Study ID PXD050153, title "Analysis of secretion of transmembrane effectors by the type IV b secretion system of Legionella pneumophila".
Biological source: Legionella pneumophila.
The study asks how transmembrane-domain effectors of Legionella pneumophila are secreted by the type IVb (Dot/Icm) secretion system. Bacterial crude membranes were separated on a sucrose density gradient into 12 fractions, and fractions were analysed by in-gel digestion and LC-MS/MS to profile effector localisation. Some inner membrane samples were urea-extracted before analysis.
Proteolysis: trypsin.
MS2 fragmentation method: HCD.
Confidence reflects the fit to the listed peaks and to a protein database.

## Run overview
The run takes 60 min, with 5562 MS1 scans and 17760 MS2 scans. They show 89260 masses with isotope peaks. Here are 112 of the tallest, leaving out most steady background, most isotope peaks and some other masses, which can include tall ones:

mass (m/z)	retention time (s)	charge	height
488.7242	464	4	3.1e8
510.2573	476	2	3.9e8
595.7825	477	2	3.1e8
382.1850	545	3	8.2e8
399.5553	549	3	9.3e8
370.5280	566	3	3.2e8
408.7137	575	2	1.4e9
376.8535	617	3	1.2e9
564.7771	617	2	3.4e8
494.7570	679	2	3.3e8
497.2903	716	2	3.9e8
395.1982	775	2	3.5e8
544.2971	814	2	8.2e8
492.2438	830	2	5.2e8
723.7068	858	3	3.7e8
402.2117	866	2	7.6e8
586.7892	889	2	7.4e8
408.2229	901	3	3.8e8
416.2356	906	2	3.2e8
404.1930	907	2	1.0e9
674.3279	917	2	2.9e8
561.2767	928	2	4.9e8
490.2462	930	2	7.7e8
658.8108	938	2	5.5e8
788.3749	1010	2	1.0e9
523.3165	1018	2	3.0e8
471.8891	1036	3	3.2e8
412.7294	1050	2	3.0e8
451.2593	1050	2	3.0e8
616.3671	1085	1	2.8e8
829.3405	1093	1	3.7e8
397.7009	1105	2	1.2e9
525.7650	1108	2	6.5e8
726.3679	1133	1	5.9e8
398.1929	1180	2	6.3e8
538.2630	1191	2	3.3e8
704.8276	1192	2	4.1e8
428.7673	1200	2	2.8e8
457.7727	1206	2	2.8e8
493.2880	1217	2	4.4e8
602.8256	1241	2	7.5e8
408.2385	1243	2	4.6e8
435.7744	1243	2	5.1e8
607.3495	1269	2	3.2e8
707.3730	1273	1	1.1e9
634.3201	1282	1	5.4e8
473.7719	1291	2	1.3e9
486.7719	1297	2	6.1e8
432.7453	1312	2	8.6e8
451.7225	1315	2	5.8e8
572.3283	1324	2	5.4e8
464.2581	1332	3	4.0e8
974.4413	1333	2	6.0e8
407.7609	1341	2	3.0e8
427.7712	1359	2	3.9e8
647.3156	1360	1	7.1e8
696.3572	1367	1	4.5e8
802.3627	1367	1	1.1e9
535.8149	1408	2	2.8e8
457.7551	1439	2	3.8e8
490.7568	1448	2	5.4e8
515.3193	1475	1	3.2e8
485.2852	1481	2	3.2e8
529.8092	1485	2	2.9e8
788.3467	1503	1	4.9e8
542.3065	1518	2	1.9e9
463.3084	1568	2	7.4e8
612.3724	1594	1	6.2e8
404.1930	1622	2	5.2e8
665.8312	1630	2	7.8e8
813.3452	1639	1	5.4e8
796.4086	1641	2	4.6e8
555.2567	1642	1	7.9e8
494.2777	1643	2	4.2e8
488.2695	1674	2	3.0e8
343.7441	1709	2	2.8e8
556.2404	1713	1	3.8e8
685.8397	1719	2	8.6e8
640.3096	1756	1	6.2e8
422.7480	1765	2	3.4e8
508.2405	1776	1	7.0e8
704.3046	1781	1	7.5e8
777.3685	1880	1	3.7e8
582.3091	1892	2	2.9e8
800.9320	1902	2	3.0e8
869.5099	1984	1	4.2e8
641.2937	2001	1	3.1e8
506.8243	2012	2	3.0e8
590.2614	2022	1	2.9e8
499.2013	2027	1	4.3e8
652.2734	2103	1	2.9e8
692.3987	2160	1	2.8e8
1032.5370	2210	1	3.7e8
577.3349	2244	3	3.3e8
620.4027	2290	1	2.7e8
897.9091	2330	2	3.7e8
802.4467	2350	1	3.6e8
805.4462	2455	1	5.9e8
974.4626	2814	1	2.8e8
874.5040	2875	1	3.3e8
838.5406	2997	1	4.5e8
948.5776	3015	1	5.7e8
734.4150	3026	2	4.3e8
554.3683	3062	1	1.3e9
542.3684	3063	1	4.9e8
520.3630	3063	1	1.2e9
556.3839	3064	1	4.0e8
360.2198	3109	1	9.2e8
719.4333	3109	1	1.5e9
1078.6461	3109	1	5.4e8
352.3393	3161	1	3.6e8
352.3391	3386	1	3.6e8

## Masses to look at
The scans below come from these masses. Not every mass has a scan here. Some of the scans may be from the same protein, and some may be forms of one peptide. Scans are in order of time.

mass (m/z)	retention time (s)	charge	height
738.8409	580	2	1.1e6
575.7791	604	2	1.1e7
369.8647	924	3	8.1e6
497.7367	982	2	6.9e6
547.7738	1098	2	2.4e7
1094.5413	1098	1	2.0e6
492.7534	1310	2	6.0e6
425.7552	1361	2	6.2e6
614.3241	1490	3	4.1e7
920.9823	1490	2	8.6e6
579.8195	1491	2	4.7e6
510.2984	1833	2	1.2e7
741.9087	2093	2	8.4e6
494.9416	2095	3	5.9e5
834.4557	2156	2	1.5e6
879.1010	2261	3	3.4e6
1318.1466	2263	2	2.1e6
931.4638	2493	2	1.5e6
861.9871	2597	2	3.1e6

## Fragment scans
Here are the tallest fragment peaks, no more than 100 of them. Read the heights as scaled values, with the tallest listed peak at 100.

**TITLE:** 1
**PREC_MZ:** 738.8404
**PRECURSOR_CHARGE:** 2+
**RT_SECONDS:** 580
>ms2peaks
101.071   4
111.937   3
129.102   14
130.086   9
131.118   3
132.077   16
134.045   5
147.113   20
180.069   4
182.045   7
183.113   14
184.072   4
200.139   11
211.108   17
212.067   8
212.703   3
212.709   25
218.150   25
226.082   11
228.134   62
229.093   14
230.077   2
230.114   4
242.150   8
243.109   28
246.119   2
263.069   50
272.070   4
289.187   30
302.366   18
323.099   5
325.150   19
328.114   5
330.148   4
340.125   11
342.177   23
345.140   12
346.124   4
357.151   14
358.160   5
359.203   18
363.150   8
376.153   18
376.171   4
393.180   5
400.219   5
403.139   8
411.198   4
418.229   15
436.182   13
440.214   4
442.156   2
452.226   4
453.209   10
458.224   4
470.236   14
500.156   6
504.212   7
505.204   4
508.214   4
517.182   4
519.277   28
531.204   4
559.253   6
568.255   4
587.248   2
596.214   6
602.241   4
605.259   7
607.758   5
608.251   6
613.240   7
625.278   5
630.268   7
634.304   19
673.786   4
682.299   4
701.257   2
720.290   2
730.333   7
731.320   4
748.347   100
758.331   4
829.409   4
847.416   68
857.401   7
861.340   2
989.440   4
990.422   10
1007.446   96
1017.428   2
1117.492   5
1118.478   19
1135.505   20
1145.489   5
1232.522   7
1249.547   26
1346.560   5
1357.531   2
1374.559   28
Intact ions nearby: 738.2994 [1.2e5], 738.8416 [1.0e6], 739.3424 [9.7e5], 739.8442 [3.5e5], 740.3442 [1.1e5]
Labelled peaks: 101.071 imm(Q); 129.102 y1-H2O; 130.086 y1-NH3; 147.113 y1; 200.139 a2; 211.108 b2-NH3; 218.150 y2; 228.134 b2; 229.093 int NN; 230.077 int ND; 243.109 int NQ; 289.187 y3; 325.150 b3-NH3; 328.114 int DTE-H2O; 342.177 b3; 346.124 int DTE; 357.151 int NNQ; 400.219 y4-H2O; 403.139 int NQC[+57.0215]; 418.229 y4; 452.226 b4-H2O; 453.209 b4-NH3; 470.236 b4; 517.182 int NNQC[+57.0215]; 519.277 y5; 559.253 y10-H2O^2+; 568.255 y10^2+; 613.240 b5-NH3; 625.278 y11^2+; 630.268 b5; 634.304 y6; 673.786 y12-NH3^2+; 682.299 y12^2+; 730.333 precursor-NH3^2+; 731.320 y7-NH3; 748.347 y7; 829.409 y8-H2O; 847.416 y8; 989.440 y9-H2O; 990.422 y9-NH3; 1007.446 y9; 1117.492 y10-H2O; 1118.478 y10-NH3; 1135.505 y10; 1232.522 y11-NH3; 1249.547 y11; 1346.560 y12-NH3
Best hit: INNQC[+57.0215]VNDTEAAK [0.99]

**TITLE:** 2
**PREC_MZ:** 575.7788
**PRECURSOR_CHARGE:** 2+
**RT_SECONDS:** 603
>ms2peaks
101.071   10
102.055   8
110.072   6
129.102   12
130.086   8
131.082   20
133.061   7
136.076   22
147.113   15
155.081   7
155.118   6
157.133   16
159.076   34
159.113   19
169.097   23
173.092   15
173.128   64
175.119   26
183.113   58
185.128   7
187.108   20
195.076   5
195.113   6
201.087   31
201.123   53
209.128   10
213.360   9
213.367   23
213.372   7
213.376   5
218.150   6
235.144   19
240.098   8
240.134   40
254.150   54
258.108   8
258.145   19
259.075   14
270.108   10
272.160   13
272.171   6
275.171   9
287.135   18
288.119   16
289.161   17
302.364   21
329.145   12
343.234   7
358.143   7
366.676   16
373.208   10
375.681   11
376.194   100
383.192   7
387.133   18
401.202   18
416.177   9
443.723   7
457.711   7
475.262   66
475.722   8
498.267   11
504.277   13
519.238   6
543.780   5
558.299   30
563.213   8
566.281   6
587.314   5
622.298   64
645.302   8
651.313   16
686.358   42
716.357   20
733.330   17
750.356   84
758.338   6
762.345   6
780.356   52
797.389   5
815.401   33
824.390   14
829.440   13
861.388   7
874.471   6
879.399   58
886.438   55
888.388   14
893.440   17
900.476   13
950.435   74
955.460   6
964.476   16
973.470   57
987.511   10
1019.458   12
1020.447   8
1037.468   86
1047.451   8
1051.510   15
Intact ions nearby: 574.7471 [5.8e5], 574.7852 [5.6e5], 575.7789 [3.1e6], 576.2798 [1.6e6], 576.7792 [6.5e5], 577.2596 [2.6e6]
Labelled peaks: 101.071 imm(Q); 102.055 imm(E); 131.082 int SA-CO; 159.076 int SA; 159.113 int VS-CO; 169.097 int VS-H2O; 173.092 int AE-CO; 173.128 a2; 175.119 y1; 183.113 b2-H2O; 187.108 int VS; 201.087 int AE; 201.123 b2; 240.098 int EQ-H2O; 254.150 b3-H2O; 258.108 int EQ; 270.108 int SAE-H2O; 272.160 b3; 288.119 int SAE; 289.161 y2; 329.145 int AEQ; 366.676 y6-H2O^2+; 373.208 a4; 375.681 y6^2+; 376.194 y3; 383.192 b4-H2O; 401.202 b4; 416.177 int SAEQ; 443.723 y8-CH4SO^2+; 475.262 y4; 475.722 y8^2+; 519.238 y9^2+; 543.780 precursor-CH4SO^2+; 558.299 y5-CH4SO; 622.298 y5; 686.358 y6-CH4SO; 733.330 y6-NH3; 750.356 y6; 758.338 b7-NH3; 815.401 y7-CH4SO; 861.388 y7-H2O; 879.399 y7; 886.438 y8-CH4SO; 950.435 y8; 973.470 y9-CH4SO; 1019.458 y9-H2O; 1020.447 y9-NH3; 1037.468 y9
Best hit: ISAEQM[+15.9949]VSNR [0.99]

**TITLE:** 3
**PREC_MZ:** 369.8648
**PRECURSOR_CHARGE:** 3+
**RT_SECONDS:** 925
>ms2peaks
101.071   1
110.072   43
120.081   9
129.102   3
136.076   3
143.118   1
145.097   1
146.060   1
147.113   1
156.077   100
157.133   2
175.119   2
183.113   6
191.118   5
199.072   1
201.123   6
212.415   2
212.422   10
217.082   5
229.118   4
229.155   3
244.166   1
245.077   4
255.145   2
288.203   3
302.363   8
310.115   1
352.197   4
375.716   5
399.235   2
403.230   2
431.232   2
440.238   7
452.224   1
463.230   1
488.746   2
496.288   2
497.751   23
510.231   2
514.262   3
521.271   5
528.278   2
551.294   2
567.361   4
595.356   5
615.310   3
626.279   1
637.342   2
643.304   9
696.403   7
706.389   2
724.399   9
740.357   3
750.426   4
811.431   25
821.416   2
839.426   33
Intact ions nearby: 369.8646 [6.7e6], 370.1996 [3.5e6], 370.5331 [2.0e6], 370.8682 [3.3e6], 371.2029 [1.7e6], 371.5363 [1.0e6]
Labelled peaks: 110.072 imm(H); 156.077 y1; 201.123 a2; 217.082 int DE-CO; 229.118 b2; 245.077 int DE; 255.145 y2; 352.197 y3; 375.716 y6^2+; 399.235 int ELR; 431.232 y7-H2O^2+; 440.238 y7^2+; 463.230 y4-H2O; 488.746 y8-H2O^2+; 496.288 int LREP; 497.751 y8^2+; 514.262 int DELR; 528.278 int ELRE; 637.342 y5; 750.426 y6
Best hit: LDELREPVH [0.99]

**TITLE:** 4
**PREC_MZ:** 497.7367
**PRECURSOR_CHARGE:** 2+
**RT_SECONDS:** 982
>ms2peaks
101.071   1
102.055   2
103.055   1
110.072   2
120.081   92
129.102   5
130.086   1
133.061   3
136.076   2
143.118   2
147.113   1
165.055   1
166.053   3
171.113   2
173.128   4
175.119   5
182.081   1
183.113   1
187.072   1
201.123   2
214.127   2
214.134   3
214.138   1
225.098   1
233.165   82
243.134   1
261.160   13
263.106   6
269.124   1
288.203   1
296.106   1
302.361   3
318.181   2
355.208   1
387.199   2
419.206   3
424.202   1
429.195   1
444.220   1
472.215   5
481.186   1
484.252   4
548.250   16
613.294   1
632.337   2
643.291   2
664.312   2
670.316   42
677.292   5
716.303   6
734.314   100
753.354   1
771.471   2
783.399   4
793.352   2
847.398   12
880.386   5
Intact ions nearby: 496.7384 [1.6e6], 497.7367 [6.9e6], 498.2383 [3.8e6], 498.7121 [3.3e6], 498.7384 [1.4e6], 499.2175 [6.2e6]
Labelled peaks: 102.055 imm(E); 120.081 imm(F); 143.118 int LG-CO; 166.053 y1; 171.113 int LG; 187.072 int GE; 233.165 a2; 261.160 b2; 263.106 y2; 318.181 b3; 355.208 y3-CH4SO; 419.206 y3; 424.202 y7^2+; 429.195 int LGEE; 472.215 int GEER; 484.252 y4-CH4SO; 548.250 y4; 613.294 y5-CH4SO; 670.316 y6-CH4SO; 677.292 y5; 716.303 y6-H2O; 734.314 y6; 783.399 y7-CH4SO; 847.398 y7
Best hit: FLGEERPM[+15.9949] [0.99]

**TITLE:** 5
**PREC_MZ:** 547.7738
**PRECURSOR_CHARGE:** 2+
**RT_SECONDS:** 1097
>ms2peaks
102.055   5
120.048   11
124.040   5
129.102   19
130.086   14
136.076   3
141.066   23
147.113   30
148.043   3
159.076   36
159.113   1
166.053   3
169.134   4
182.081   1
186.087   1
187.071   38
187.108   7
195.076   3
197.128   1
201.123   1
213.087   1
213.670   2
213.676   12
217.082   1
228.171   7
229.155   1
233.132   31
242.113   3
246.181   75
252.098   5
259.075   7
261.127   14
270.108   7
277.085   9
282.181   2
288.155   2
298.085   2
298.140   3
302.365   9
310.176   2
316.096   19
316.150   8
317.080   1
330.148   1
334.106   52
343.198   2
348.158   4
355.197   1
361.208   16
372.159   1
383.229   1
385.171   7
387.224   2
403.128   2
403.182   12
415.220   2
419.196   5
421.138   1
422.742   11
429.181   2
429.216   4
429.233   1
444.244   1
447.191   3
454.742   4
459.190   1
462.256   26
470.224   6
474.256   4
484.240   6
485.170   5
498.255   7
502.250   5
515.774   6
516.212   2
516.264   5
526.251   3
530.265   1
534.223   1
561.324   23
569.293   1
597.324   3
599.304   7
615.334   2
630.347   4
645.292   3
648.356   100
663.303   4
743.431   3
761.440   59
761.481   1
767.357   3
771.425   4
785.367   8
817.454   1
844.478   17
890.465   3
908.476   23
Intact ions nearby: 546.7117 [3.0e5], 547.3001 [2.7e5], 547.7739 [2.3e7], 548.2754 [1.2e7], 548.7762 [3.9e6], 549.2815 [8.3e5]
Labelled peaks: 102.055 imm(E); 129.102 y1-H2O; 130.086 y1-NH3; 147.113 y1; 159.076 a2; 159.113 int SV-CO; 187.071 b2; 187.108 int SV; 201.123 int LS; 217.082 int TD; 228.171 y2-H2O; 229.155 y2-NH3; 233.132 int M[+15.9949]L-CO; 246.181 y2; 259.075 int EM[+15.9949]-H2O; 261.127 int M[+15.9949]L; 270.108 b3-CH4SO; 277.085 int EM[+15.9949]; 288.155 int SVT; 298.140 int VTD-H2O; 316.096 b3-H2O; 316.150 int VTD; 330.148 int M[+15.9949]LS-H2O; 334.106 b3; 343.198 y3-H2O; 348.158 int M[+15.9949]LS; 361.208 y3; 403.182 int SVTD; 415.220 int VTDV; 419.196 a4; 422.742 y8-CH4SO^2+; 429.181 b4-H2O; 444.244 y4-H2O; 447.191 b4; 454.742 y8^2+; 462.256 y4; 470.224 b5-CH4SO; 515.774 precursor-CH4SO^2+; 516.212 b5-H2O; 534.223 b5; 561.324 y5; 569.293 b6-CH4SO; 630.347 y6-H2O; 648.356 y6; 743.431 y7-H2O; 761.440 y7; 785.367 b8-CH4SO; 844.478 y8-CH4SO; 890.465 y8-H2O; 908.476 y8
Best hit: GEM[+15.9949]LSVTDVK [0.99]

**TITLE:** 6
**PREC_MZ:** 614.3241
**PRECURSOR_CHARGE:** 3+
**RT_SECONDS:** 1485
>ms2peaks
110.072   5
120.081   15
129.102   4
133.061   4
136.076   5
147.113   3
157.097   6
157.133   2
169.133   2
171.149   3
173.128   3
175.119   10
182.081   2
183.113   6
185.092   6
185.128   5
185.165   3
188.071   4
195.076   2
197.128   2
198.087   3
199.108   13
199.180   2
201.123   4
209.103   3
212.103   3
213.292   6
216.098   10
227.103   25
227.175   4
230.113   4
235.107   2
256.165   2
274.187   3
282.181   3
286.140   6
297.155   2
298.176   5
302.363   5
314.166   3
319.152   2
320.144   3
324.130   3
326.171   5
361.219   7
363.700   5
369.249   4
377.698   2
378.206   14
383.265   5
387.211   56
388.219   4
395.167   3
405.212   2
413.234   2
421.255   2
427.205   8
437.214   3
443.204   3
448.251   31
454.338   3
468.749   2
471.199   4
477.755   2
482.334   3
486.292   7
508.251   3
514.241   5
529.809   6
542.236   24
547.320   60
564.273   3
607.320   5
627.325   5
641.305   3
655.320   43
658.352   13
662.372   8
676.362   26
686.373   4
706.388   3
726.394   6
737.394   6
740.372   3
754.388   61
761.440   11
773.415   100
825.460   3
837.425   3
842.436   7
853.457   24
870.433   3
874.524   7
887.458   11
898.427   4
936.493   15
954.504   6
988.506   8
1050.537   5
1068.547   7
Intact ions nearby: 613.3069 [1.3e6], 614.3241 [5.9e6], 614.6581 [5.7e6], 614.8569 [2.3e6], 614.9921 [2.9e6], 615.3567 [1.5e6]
Labelled peaks: 110.072 imm(H); 120.081 imm(F); 157.133 int AI-CO; 173.128 int VT-CO; 175.119 y1; 183.113 int VT-H2O; 185.128 int AI; 198.087 int TN-H2O; 199.108 int PE-CO; 201.123 int VT; 209.103 int HA; 212.103 int NP; 216.098 int TN; 227.103 int PE; 274.187 y2; 324.130 int ADH; 326.171 int PEV; 361.219 y3; 377.698 b7^2+; 378.206 y7-H2O^2+; 383.265 int AIVV; 387.211 y7^2+; 395.167 int ADHA; 421.255 int HAIV; 437.214 int DHAI; 443.204 a4; 448.251 y4; 468.749 b9-H2O^2+; 471.199 b4; 477.755 b9^2+; 514.241 a5; 542.236 b5; 547.320 y5; 627.325 a6; 655.320 b6; 658.352 y6-H2O; 676.362 y6; 726.394 a7; 754.388 b7; 773.415 y7; 825.460 a8; 853.457 b8; 870.433 y8-NH3; 887.458 y8; 936.493 b9-H2O; 954.504 b9; 988.506 y9; 1050.537 b10-H2O; 1068.547 b10
Best hit: FADHAIVVTNPEVSSVR [0.99]

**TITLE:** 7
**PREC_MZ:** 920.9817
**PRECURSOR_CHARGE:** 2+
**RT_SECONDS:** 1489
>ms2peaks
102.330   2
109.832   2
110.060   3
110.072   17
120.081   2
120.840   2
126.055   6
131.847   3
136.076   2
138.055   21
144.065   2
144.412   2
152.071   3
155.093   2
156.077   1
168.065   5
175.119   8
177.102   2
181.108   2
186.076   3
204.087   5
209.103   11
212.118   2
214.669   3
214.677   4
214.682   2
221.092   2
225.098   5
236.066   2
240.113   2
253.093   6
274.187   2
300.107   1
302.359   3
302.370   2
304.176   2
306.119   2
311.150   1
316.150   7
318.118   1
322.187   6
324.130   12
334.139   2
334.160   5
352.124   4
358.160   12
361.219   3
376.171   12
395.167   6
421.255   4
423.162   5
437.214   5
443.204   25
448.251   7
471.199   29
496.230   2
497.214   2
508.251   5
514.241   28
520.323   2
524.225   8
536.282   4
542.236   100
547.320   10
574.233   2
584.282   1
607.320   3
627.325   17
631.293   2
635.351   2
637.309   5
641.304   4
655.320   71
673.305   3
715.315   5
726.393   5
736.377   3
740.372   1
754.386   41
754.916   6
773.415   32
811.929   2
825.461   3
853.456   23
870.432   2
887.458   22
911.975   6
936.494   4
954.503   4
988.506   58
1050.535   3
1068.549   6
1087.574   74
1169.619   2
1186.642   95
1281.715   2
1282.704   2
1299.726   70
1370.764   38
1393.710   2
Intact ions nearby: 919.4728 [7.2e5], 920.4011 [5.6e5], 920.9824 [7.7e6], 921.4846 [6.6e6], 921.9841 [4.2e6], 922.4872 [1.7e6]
Same neutral mass as scan 6, in a different charge state and at about the same time. Recurring here: scan 6's y1, y2, y3, y4, y5, y7, y8 and y9.
Labelled peaks: 110.072 imm(H); 120.081 imm(F); 175.119 y1; 181.108 int HA-CO; 209.103 int HA; 225.098 int DH-CO; 253.093 int DH; 274.187 y2; 316.150 int EVS; 322.187 int HAI; 324.130 int ADH; 334.139 b3; 361.219 y3; 395.167 int ADHA; 421.255 int HAIV; 437.214 int DHAI; 443.204 a4; 448.251 y4; 471.199 b4; 514.241 a5; 524.225 b5-H2O; 542.236 b5; 547.320 y5; 627.325 a6; 637.309 b6-H2O; 655.320 b6; 726.393 a7; 736.377 b7-H2O; 754.386 b7; 773.415 y7; 811.929 y15^2+; 825.461 a8; 853.456 b8; 870.432 y8-NH3; 887.458 y8; 911.975 precursor-H2O^2+; 936.494 b9-H2O; 954.503 b9; 988.506 y9; 1050.535 b10-H2O; 1068.549 b10; 1087.574 y10; 1169.619 y11-NH3; 1186.642 y11; 1281.715 y12-H2O; 1282.704 y12-NH3; 1299.726 y12; 1370.764 y13; 1393.710 b13
Best hit: FADHAIVVTNPEVSSVR [0.99]

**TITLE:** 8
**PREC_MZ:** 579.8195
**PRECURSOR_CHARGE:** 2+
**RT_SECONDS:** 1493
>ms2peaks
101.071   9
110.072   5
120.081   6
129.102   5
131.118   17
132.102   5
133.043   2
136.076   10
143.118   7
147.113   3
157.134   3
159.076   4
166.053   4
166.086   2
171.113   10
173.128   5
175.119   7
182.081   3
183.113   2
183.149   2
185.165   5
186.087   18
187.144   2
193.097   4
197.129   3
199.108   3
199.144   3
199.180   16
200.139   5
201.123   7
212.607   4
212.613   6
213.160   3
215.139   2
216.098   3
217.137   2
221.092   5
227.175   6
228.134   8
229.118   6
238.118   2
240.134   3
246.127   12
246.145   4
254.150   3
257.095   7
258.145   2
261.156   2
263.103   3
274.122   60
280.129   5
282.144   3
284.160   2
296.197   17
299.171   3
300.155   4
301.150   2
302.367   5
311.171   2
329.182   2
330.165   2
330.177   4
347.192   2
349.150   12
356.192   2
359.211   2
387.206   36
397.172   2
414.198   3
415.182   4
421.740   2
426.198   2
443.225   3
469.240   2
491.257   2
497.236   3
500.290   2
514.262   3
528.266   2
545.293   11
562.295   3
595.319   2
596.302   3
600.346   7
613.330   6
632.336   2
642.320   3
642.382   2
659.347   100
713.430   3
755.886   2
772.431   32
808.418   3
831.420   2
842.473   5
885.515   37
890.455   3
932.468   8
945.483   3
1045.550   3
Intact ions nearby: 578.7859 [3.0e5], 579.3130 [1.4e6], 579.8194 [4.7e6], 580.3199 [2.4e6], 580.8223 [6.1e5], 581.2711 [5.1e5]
Labelled peaks: 101.071 imm(Q); 133.043 imm(C(cam)); 159.076 int AS; 175.119 y1; 199.180 int IL-CO; 216.098 int SQ; 227.175 int IL; 246.127 a2; 274.122 b2; 330.177 y6^2+; 359.211 a3; 387.206 b3; 491.257 y4; 500.290 b4; 562.295 y5; 642.320 y6-NH3; 659.347 y6; 772.431 y7; 885.515 y8; 1045.550 y9
Best hit: LC[+57.0215]ILPASQTR [0.99]

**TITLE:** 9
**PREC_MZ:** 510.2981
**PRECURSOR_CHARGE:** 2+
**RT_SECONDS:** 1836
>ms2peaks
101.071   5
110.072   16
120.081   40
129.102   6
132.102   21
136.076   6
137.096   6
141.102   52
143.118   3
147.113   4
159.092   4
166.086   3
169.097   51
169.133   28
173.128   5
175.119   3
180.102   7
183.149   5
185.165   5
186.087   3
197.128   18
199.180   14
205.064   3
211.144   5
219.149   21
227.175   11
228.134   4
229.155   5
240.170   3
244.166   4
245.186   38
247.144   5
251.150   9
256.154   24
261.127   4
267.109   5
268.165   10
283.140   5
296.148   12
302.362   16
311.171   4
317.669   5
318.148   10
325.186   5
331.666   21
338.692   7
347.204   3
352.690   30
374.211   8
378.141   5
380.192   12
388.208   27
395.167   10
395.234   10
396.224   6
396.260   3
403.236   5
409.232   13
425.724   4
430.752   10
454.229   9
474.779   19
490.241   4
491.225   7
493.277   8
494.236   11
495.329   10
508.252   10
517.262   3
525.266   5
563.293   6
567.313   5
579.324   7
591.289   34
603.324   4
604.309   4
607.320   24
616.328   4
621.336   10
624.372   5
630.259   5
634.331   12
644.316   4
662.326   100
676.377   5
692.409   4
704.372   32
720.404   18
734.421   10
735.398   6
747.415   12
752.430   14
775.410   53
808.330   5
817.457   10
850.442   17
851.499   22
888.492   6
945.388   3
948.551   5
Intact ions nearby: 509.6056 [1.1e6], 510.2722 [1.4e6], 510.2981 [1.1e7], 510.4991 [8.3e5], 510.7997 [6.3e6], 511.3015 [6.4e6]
Labelled peaks: 101.071 imm(Q); 110.072 imm(H); 132.102 y1; 141.102 a2; 169.097 b2; 169.133 int PV-CO; 197.128 int PV; 227.175 y2-H2O; 228.134 int VQ; 240.170 a3; 245.186 y2; 251.150 int HL; 267.109 int EH; 268.165 b3; 325.186 int PVQ; 331.666 b6^2+; 380.192 int EHL; 388.208 b7^2+; 395.167 int QEH; 396.224 b4; 454.229 int PVQE; 474.779 y8^2+; 493.277 int EHLL; 494.236 int VQEH; 495.329 y4; 508.252 int QEHL; 525.266 b5; 591.289 int PVQEH; 624.372 y5; 634.331 a6; 644.316 b6-H2O; 662.326 b6; 704.372 int PVQEHL; 734.421 y6-H2O; 735.398 y6-NH3; 747.415 a7; 752.430 y6; 775.410 b7; 851.499 y7; 888.492 b8; 948.551 y8
Best hit: APVQEHLLL [0.99]

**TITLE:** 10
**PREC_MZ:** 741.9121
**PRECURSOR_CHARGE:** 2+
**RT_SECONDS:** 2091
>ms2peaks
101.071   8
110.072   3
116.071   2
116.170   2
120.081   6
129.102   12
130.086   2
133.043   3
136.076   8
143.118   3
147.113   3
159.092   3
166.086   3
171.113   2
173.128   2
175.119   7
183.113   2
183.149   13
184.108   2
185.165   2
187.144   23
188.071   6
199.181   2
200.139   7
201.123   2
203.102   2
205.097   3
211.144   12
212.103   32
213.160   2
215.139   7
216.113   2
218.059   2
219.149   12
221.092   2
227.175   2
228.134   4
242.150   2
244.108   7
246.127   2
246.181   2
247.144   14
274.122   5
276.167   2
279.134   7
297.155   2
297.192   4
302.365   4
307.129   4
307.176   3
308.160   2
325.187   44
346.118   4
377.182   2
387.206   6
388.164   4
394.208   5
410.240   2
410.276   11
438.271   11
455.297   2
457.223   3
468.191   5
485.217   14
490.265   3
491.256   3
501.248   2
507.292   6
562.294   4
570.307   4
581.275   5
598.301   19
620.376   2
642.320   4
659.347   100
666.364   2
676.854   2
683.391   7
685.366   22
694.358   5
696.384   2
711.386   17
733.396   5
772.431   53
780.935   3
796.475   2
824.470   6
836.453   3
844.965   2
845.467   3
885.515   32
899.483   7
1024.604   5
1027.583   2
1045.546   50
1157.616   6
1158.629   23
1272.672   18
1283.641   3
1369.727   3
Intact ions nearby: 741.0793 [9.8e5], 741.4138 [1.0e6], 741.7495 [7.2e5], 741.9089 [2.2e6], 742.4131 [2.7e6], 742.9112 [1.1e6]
Compared with scan 8, the neutral mass is about 324.19 Da heavier. The peaks in common include that scan's y1, y4, y5, y6, y7, y8 and y9. Moved by the same mass: that scan's b2 to 598.301 (b5 here), b3 to 711.386 (b6 here), b4 to 824.470 (b7 here).
Labelled peaks: 101.071 imm(Q); 133.043 imm(C(cam)); 175.119 y1; 183.149 a2; 184.108 int PN-CO; 199.181 int IL-CO; 200.139 int NL-CO; 211.144 b2; 212.103 int PN; 227.175 int IL; 228.134 int NL; 246.127 int LC[+57.0215]-CO; 274.122 int LC[+57.0215]; 276.167 y2; 297.192 a3; 307.176 b3-H2O; 308.160 b3-NH3; 325.187 b3; 387.206 int LC[+57.0215]I; 388.164 int NLC[+57.0215]; 410.276 a4; 438.271 b4; 485.217 int PNLC[+57.0215]; 491.256 y4; 501.248 int NLC[+57.0215]I; 562.294 y5; 570.307 a5; 581.275 b5-NH3; 598.301 b5; 642.320 y6-NH3; 659.347 y6; 676.854 y12-NH3^2+; 683.391 a6; 685.366 y12^2+; 694.358 b6-NH3; 711.386 b6; 733.396 precursor-NH3^2+; 772.431 y7; 796.475 a7; 824.470 b7; 885.515 y8; 1045.546 y9; 1158.629 y10; 1272.672 y11; 1369.727 y12
Best hit: IPNLC[+57.0215]ILPASQTR [0.99]

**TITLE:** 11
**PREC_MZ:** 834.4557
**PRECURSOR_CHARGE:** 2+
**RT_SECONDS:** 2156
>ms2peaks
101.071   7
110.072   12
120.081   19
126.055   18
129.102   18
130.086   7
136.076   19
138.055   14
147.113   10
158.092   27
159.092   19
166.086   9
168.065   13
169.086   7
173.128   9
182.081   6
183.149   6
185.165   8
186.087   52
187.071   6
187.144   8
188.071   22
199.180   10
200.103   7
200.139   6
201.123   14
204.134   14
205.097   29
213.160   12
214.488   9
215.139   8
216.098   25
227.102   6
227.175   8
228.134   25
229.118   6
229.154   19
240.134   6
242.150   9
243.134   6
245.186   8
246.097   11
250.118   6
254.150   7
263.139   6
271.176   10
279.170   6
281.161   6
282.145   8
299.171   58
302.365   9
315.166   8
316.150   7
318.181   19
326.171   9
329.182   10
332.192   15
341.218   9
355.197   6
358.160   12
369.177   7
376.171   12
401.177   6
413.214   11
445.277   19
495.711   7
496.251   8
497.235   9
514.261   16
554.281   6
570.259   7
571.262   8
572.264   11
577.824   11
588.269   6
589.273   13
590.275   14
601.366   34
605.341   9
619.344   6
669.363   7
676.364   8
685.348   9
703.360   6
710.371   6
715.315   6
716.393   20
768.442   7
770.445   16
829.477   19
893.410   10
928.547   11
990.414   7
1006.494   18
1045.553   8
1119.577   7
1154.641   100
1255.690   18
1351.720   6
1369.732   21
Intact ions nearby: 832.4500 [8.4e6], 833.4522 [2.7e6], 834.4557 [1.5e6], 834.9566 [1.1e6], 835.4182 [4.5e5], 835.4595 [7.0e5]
Labelled peaks: 101.071 imm(Q); 129.102 y1-H2O; 130.086 y1-NH3; 147.113 y1; 158.092 a2; 185.165 int VI-CO; 186.087 b2; 200.139 int LN-CO; 201.123 int EV-CO; 204.134 y2; 213.160 int VI; 216.098 int NT; 227.102 int PE; 228.134 int LN; 229.118 int EV; 242.150 int IQ; 271.176 a3; 281.161 b3-H2O; 282.145 b3-NH3; 299.171 b3; 315.166 y3-NH3; 326.171 int PEV; 329.182 int LNT; 332.192 y3; 341.218 int VIQ; 413.214 b4; 445.277 y4; 496.251 b5-H2O; 497.235 b5-NH3; 514.261 b5; 554.281 int PEVID; 577.824 y11^2+; 601.366 y6; 619.344 y12-H2O^2+; 676.364 y13-H2O^2+; 716.393 y7; 829.477 y8; 928.547 y9; 1154.641 y11; 1255.690 y12; 1351.720 y13-H2O; 1369.732 y13
Best hit: NALNTPEVIDGVIQGK [0.99]

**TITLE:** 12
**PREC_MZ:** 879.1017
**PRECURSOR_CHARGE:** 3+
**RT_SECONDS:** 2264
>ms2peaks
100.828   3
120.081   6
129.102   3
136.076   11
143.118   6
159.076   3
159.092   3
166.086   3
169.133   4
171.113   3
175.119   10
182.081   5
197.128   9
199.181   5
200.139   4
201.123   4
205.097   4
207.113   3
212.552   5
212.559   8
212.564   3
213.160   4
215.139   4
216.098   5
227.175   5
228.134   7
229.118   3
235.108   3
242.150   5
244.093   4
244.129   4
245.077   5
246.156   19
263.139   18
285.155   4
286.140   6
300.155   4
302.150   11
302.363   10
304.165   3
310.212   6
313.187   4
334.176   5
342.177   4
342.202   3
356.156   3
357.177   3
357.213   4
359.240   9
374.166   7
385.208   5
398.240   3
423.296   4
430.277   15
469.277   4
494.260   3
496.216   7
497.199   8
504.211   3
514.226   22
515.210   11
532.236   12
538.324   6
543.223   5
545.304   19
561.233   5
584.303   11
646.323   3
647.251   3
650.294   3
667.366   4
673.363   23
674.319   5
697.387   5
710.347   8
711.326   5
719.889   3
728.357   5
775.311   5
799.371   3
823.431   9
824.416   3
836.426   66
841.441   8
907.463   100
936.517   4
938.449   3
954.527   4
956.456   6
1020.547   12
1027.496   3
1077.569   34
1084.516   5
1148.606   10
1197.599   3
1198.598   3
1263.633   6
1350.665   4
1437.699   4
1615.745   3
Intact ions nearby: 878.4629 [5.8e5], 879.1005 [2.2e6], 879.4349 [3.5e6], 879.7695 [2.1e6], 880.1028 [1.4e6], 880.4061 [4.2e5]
Labelled peaks: 136.076 imm(Y); 143.118 int GI-CO; 159.076 b2; 169.133 int PV-CO; 171.113 int GI; 175.119 y1; 197.128 int PV; 199.181 int IL-CO; 201.123 int LD-CO; 207.113 int AY-CO; 213.160 int VI; 216.098 int NT; 227.175 int IL; 229.118 int LD; 235.108 int AY; 242.150 int AGI; 244.093 int QD; 245.077 int DE; 246.156 y2; 300.155 int DAI; 310.212 int PVI; 313.187 int AGIA; 342.202 int ILD; 356.156 b4-H2O; 357.177 int TGTP; 359.240 y3; 374.166 b4; 423.296 int PVIL; 430.277 y4; 514.226 b6-H2O; 515.210 b6-NH3; 532.236 b6; 538.324 int PVILD; 545.304 y5; 667.366 int PVILDE; 673.363 y6; 710.347 b8-H2O; 711.326 b8-NH3; 728.357 b8; 823.431 b9-H2O; 824.416 b9-NH3; 836.426 y7; 841.441 b9; 907.463 y8; 936.517 b10-H2O; 954.527 b10; 1020.547 y9; 1077.569 y10; 1148.606 y11; 1198.598 b12; 1263.633 y12; 1350.665 y13; 1437.699 y14; 1615.745 b17
Best hit: ASNTGTPVILDESSDAGIAYQDAIAR [0.99]

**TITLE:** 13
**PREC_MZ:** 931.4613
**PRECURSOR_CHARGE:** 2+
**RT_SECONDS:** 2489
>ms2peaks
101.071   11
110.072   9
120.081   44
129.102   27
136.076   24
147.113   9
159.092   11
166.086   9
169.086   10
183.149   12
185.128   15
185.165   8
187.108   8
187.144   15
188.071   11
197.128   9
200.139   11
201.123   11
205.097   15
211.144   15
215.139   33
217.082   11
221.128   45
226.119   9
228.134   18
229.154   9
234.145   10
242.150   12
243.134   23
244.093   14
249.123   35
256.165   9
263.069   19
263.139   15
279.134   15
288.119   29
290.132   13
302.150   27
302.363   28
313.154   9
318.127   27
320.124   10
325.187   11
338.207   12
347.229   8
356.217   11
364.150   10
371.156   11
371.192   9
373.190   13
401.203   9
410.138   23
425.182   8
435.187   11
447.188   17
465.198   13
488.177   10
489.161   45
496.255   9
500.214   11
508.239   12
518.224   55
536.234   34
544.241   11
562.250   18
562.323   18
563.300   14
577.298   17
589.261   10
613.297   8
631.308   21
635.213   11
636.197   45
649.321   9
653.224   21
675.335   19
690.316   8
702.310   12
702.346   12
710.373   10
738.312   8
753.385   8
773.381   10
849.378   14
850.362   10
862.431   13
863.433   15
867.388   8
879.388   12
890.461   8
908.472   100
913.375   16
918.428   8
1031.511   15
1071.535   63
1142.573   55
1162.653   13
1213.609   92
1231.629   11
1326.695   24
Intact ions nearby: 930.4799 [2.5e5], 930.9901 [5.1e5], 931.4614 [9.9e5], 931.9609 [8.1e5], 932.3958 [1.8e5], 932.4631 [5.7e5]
Labelled peaks: 120.081 imm(F); 129.102 y1-H2O; 136.076 imm(Y); 147.113 y1; 221.128 a2; 234.145 y2; 249.123 b2; 256.165 int AIA; 288.119 int TDA; 347.229 y3; 364.150 int FTD; 371.192 int DAIA; 401.203 int TDAI; 435.187 int FTDA; 447.188 b4-H2O; 465.198 b4; 508.239 a5; 518.224 b5-H2O; 536.234 b5; 562.250 int PTFSE; 563.300 y5; 631.308 b6-H2O; 649.321 b6; 675.335 int PTFSEI; 702.346 b7-H2O; 710.373 y6; 773.381 b8-H2O; 890.461 y8-H2O; 908.472 y8; 1071.535 y9; 1142.573 y10; 1213.609 y11; 1326.695 y12
Best hit: TFTDAIAAYPTFSEISK [0.98]

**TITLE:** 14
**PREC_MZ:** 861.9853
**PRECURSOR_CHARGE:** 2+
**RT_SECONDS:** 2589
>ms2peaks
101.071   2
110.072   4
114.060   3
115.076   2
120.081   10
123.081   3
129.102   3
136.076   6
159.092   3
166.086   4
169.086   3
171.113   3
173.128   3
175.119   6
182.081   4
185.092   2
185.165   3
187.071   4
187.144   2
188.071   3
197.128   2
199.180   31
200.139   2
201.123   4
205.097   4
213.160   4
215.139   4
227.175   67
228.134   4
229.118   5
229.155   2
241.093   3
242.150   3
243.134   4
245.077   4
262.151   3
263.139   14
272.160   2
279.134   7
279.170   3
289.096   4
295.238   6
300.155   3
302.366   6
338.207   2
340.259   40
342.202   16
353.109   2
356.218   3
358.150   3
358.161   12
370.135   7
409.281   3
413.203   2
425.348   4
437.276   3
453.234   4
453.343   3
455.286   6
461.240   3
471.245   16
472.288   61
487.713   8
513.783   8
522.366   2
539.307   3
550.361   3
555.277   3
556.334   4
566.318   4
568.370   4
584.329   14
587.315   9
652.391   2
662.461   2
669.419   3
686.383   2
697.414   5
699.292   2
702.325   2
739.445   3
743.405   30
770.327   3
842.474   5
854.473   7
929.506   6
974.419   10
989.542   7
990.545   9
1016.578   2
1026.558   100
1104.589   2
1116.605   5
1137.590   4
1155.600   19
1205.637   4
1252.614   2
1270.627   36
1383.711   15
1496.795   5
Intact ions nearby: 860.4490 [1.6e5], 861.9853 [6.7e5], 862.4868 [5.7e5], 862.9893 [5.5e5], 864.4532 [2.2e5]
Labelled peaks: 173.128 int IS-CO; 175.119 y1; 185.092 int PS; 199.180 a2; 201.123 int IS; 227.175 b2; 229.118 int LD; 245.077 int DE; 262.151 y2; 340.259 b3; 342.202 int LLD; 358.161 int LDE; 413.203 int EPSV; 425.348 a4; 453.343 b4; 455.286 int LLLD; 471.245 int LLDE; 472.288 y4; 513.783 y10^2+; 550.361 b5-H2O; 555.277 int PSVGVD; 568.370 b5; 587.315 y5; 669.419 a6; 686.383 y6; 697.414 b6; 743.405 y7; 842.474 y8; 929.506 y9; 1026.558 y10; 1137.590 y11-H2O; 1155.600 y11; 1252.614 y12-H2O; 1270.627 y12; 1383.711 y13; 1496.795 y14
Best hit: LLLLDEPSVGVDPISR [0.99]

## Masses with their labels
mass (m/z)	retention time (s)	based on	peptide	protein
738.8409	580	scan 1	INNQC[+57.0215]VNDTEAAK	ugpC
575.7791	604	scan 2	ISAEQM[+15.9949]VSNR	ugpC
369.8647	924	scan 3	LDELREPVH	ABC transporter ElsE (Q5ZXS2)
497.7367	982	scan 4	FLGEERPM[+15.9949]	minD
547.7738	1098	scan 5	GEM[+15.9949]LSVTDVK	minD
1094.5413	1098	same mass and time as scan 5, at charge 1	GEM[+15.9949]LSVTDVK	minD
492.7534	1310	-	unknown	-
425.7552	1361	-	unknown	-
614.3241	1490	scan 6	FADHAIVVTNPEVSSVR	minD
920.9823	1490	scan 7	FADHAIVVTNPEVSSVR	minD
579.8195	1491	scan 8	LC[+57.0215]ILPASQTR	minD
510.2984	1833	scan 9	APVQEHLLL	minD
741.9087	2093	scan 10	IPNLC[+57.0215]ILPASQTR	minD
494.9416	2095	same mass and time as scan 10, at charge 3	IPNLC[+57.0215]ILPASQTR	minD
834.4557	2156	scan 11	NALNTPEVIDGVIQGK	ABC transporter ElsE (Q5ZXS2)
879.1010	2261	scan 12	ASNTGTPVILDESSDAGIAYQDAIAR	minD
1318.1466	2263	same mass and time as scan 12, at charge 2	ASNTGTPVILDESSDAGIAYQDAIAR	minD
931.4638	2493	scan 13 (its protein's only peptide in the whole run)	TFTDAIAAYPTFSEISK	Mercuric reductase (A0A2S6F5D1) (rests on one peptide)
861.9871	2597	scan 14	LLLLDEPSVGVDPISR	ABC transporter ElsE (Q5ZXS2)

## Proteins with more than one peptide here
- Scans 1 and 2: 2 peptides of Sn-glycerol-3-phosphate ABC transporter ATP-binding protein UgpC (ugpC, A0A128ZK15). These scans cover residues 62-74 and 327-336 of its 363 residues.
- Scans 3, 11 and 14: 3 peptides of ABC transporter ElsE (lpg0659, Q5ZXS2). These scans cover residues 161-176, 251-266 and 572-580 of its 580 residues.
- Scans 4, 5, 6, 7, 8, 9, 10 and 12: 7 peptides of Septum site-determining protein MinD (minD, Q5ZUR8). These scans cover residues 80-92, 134-150, 171-179, 190-199 and 219-252 of its 276 residues.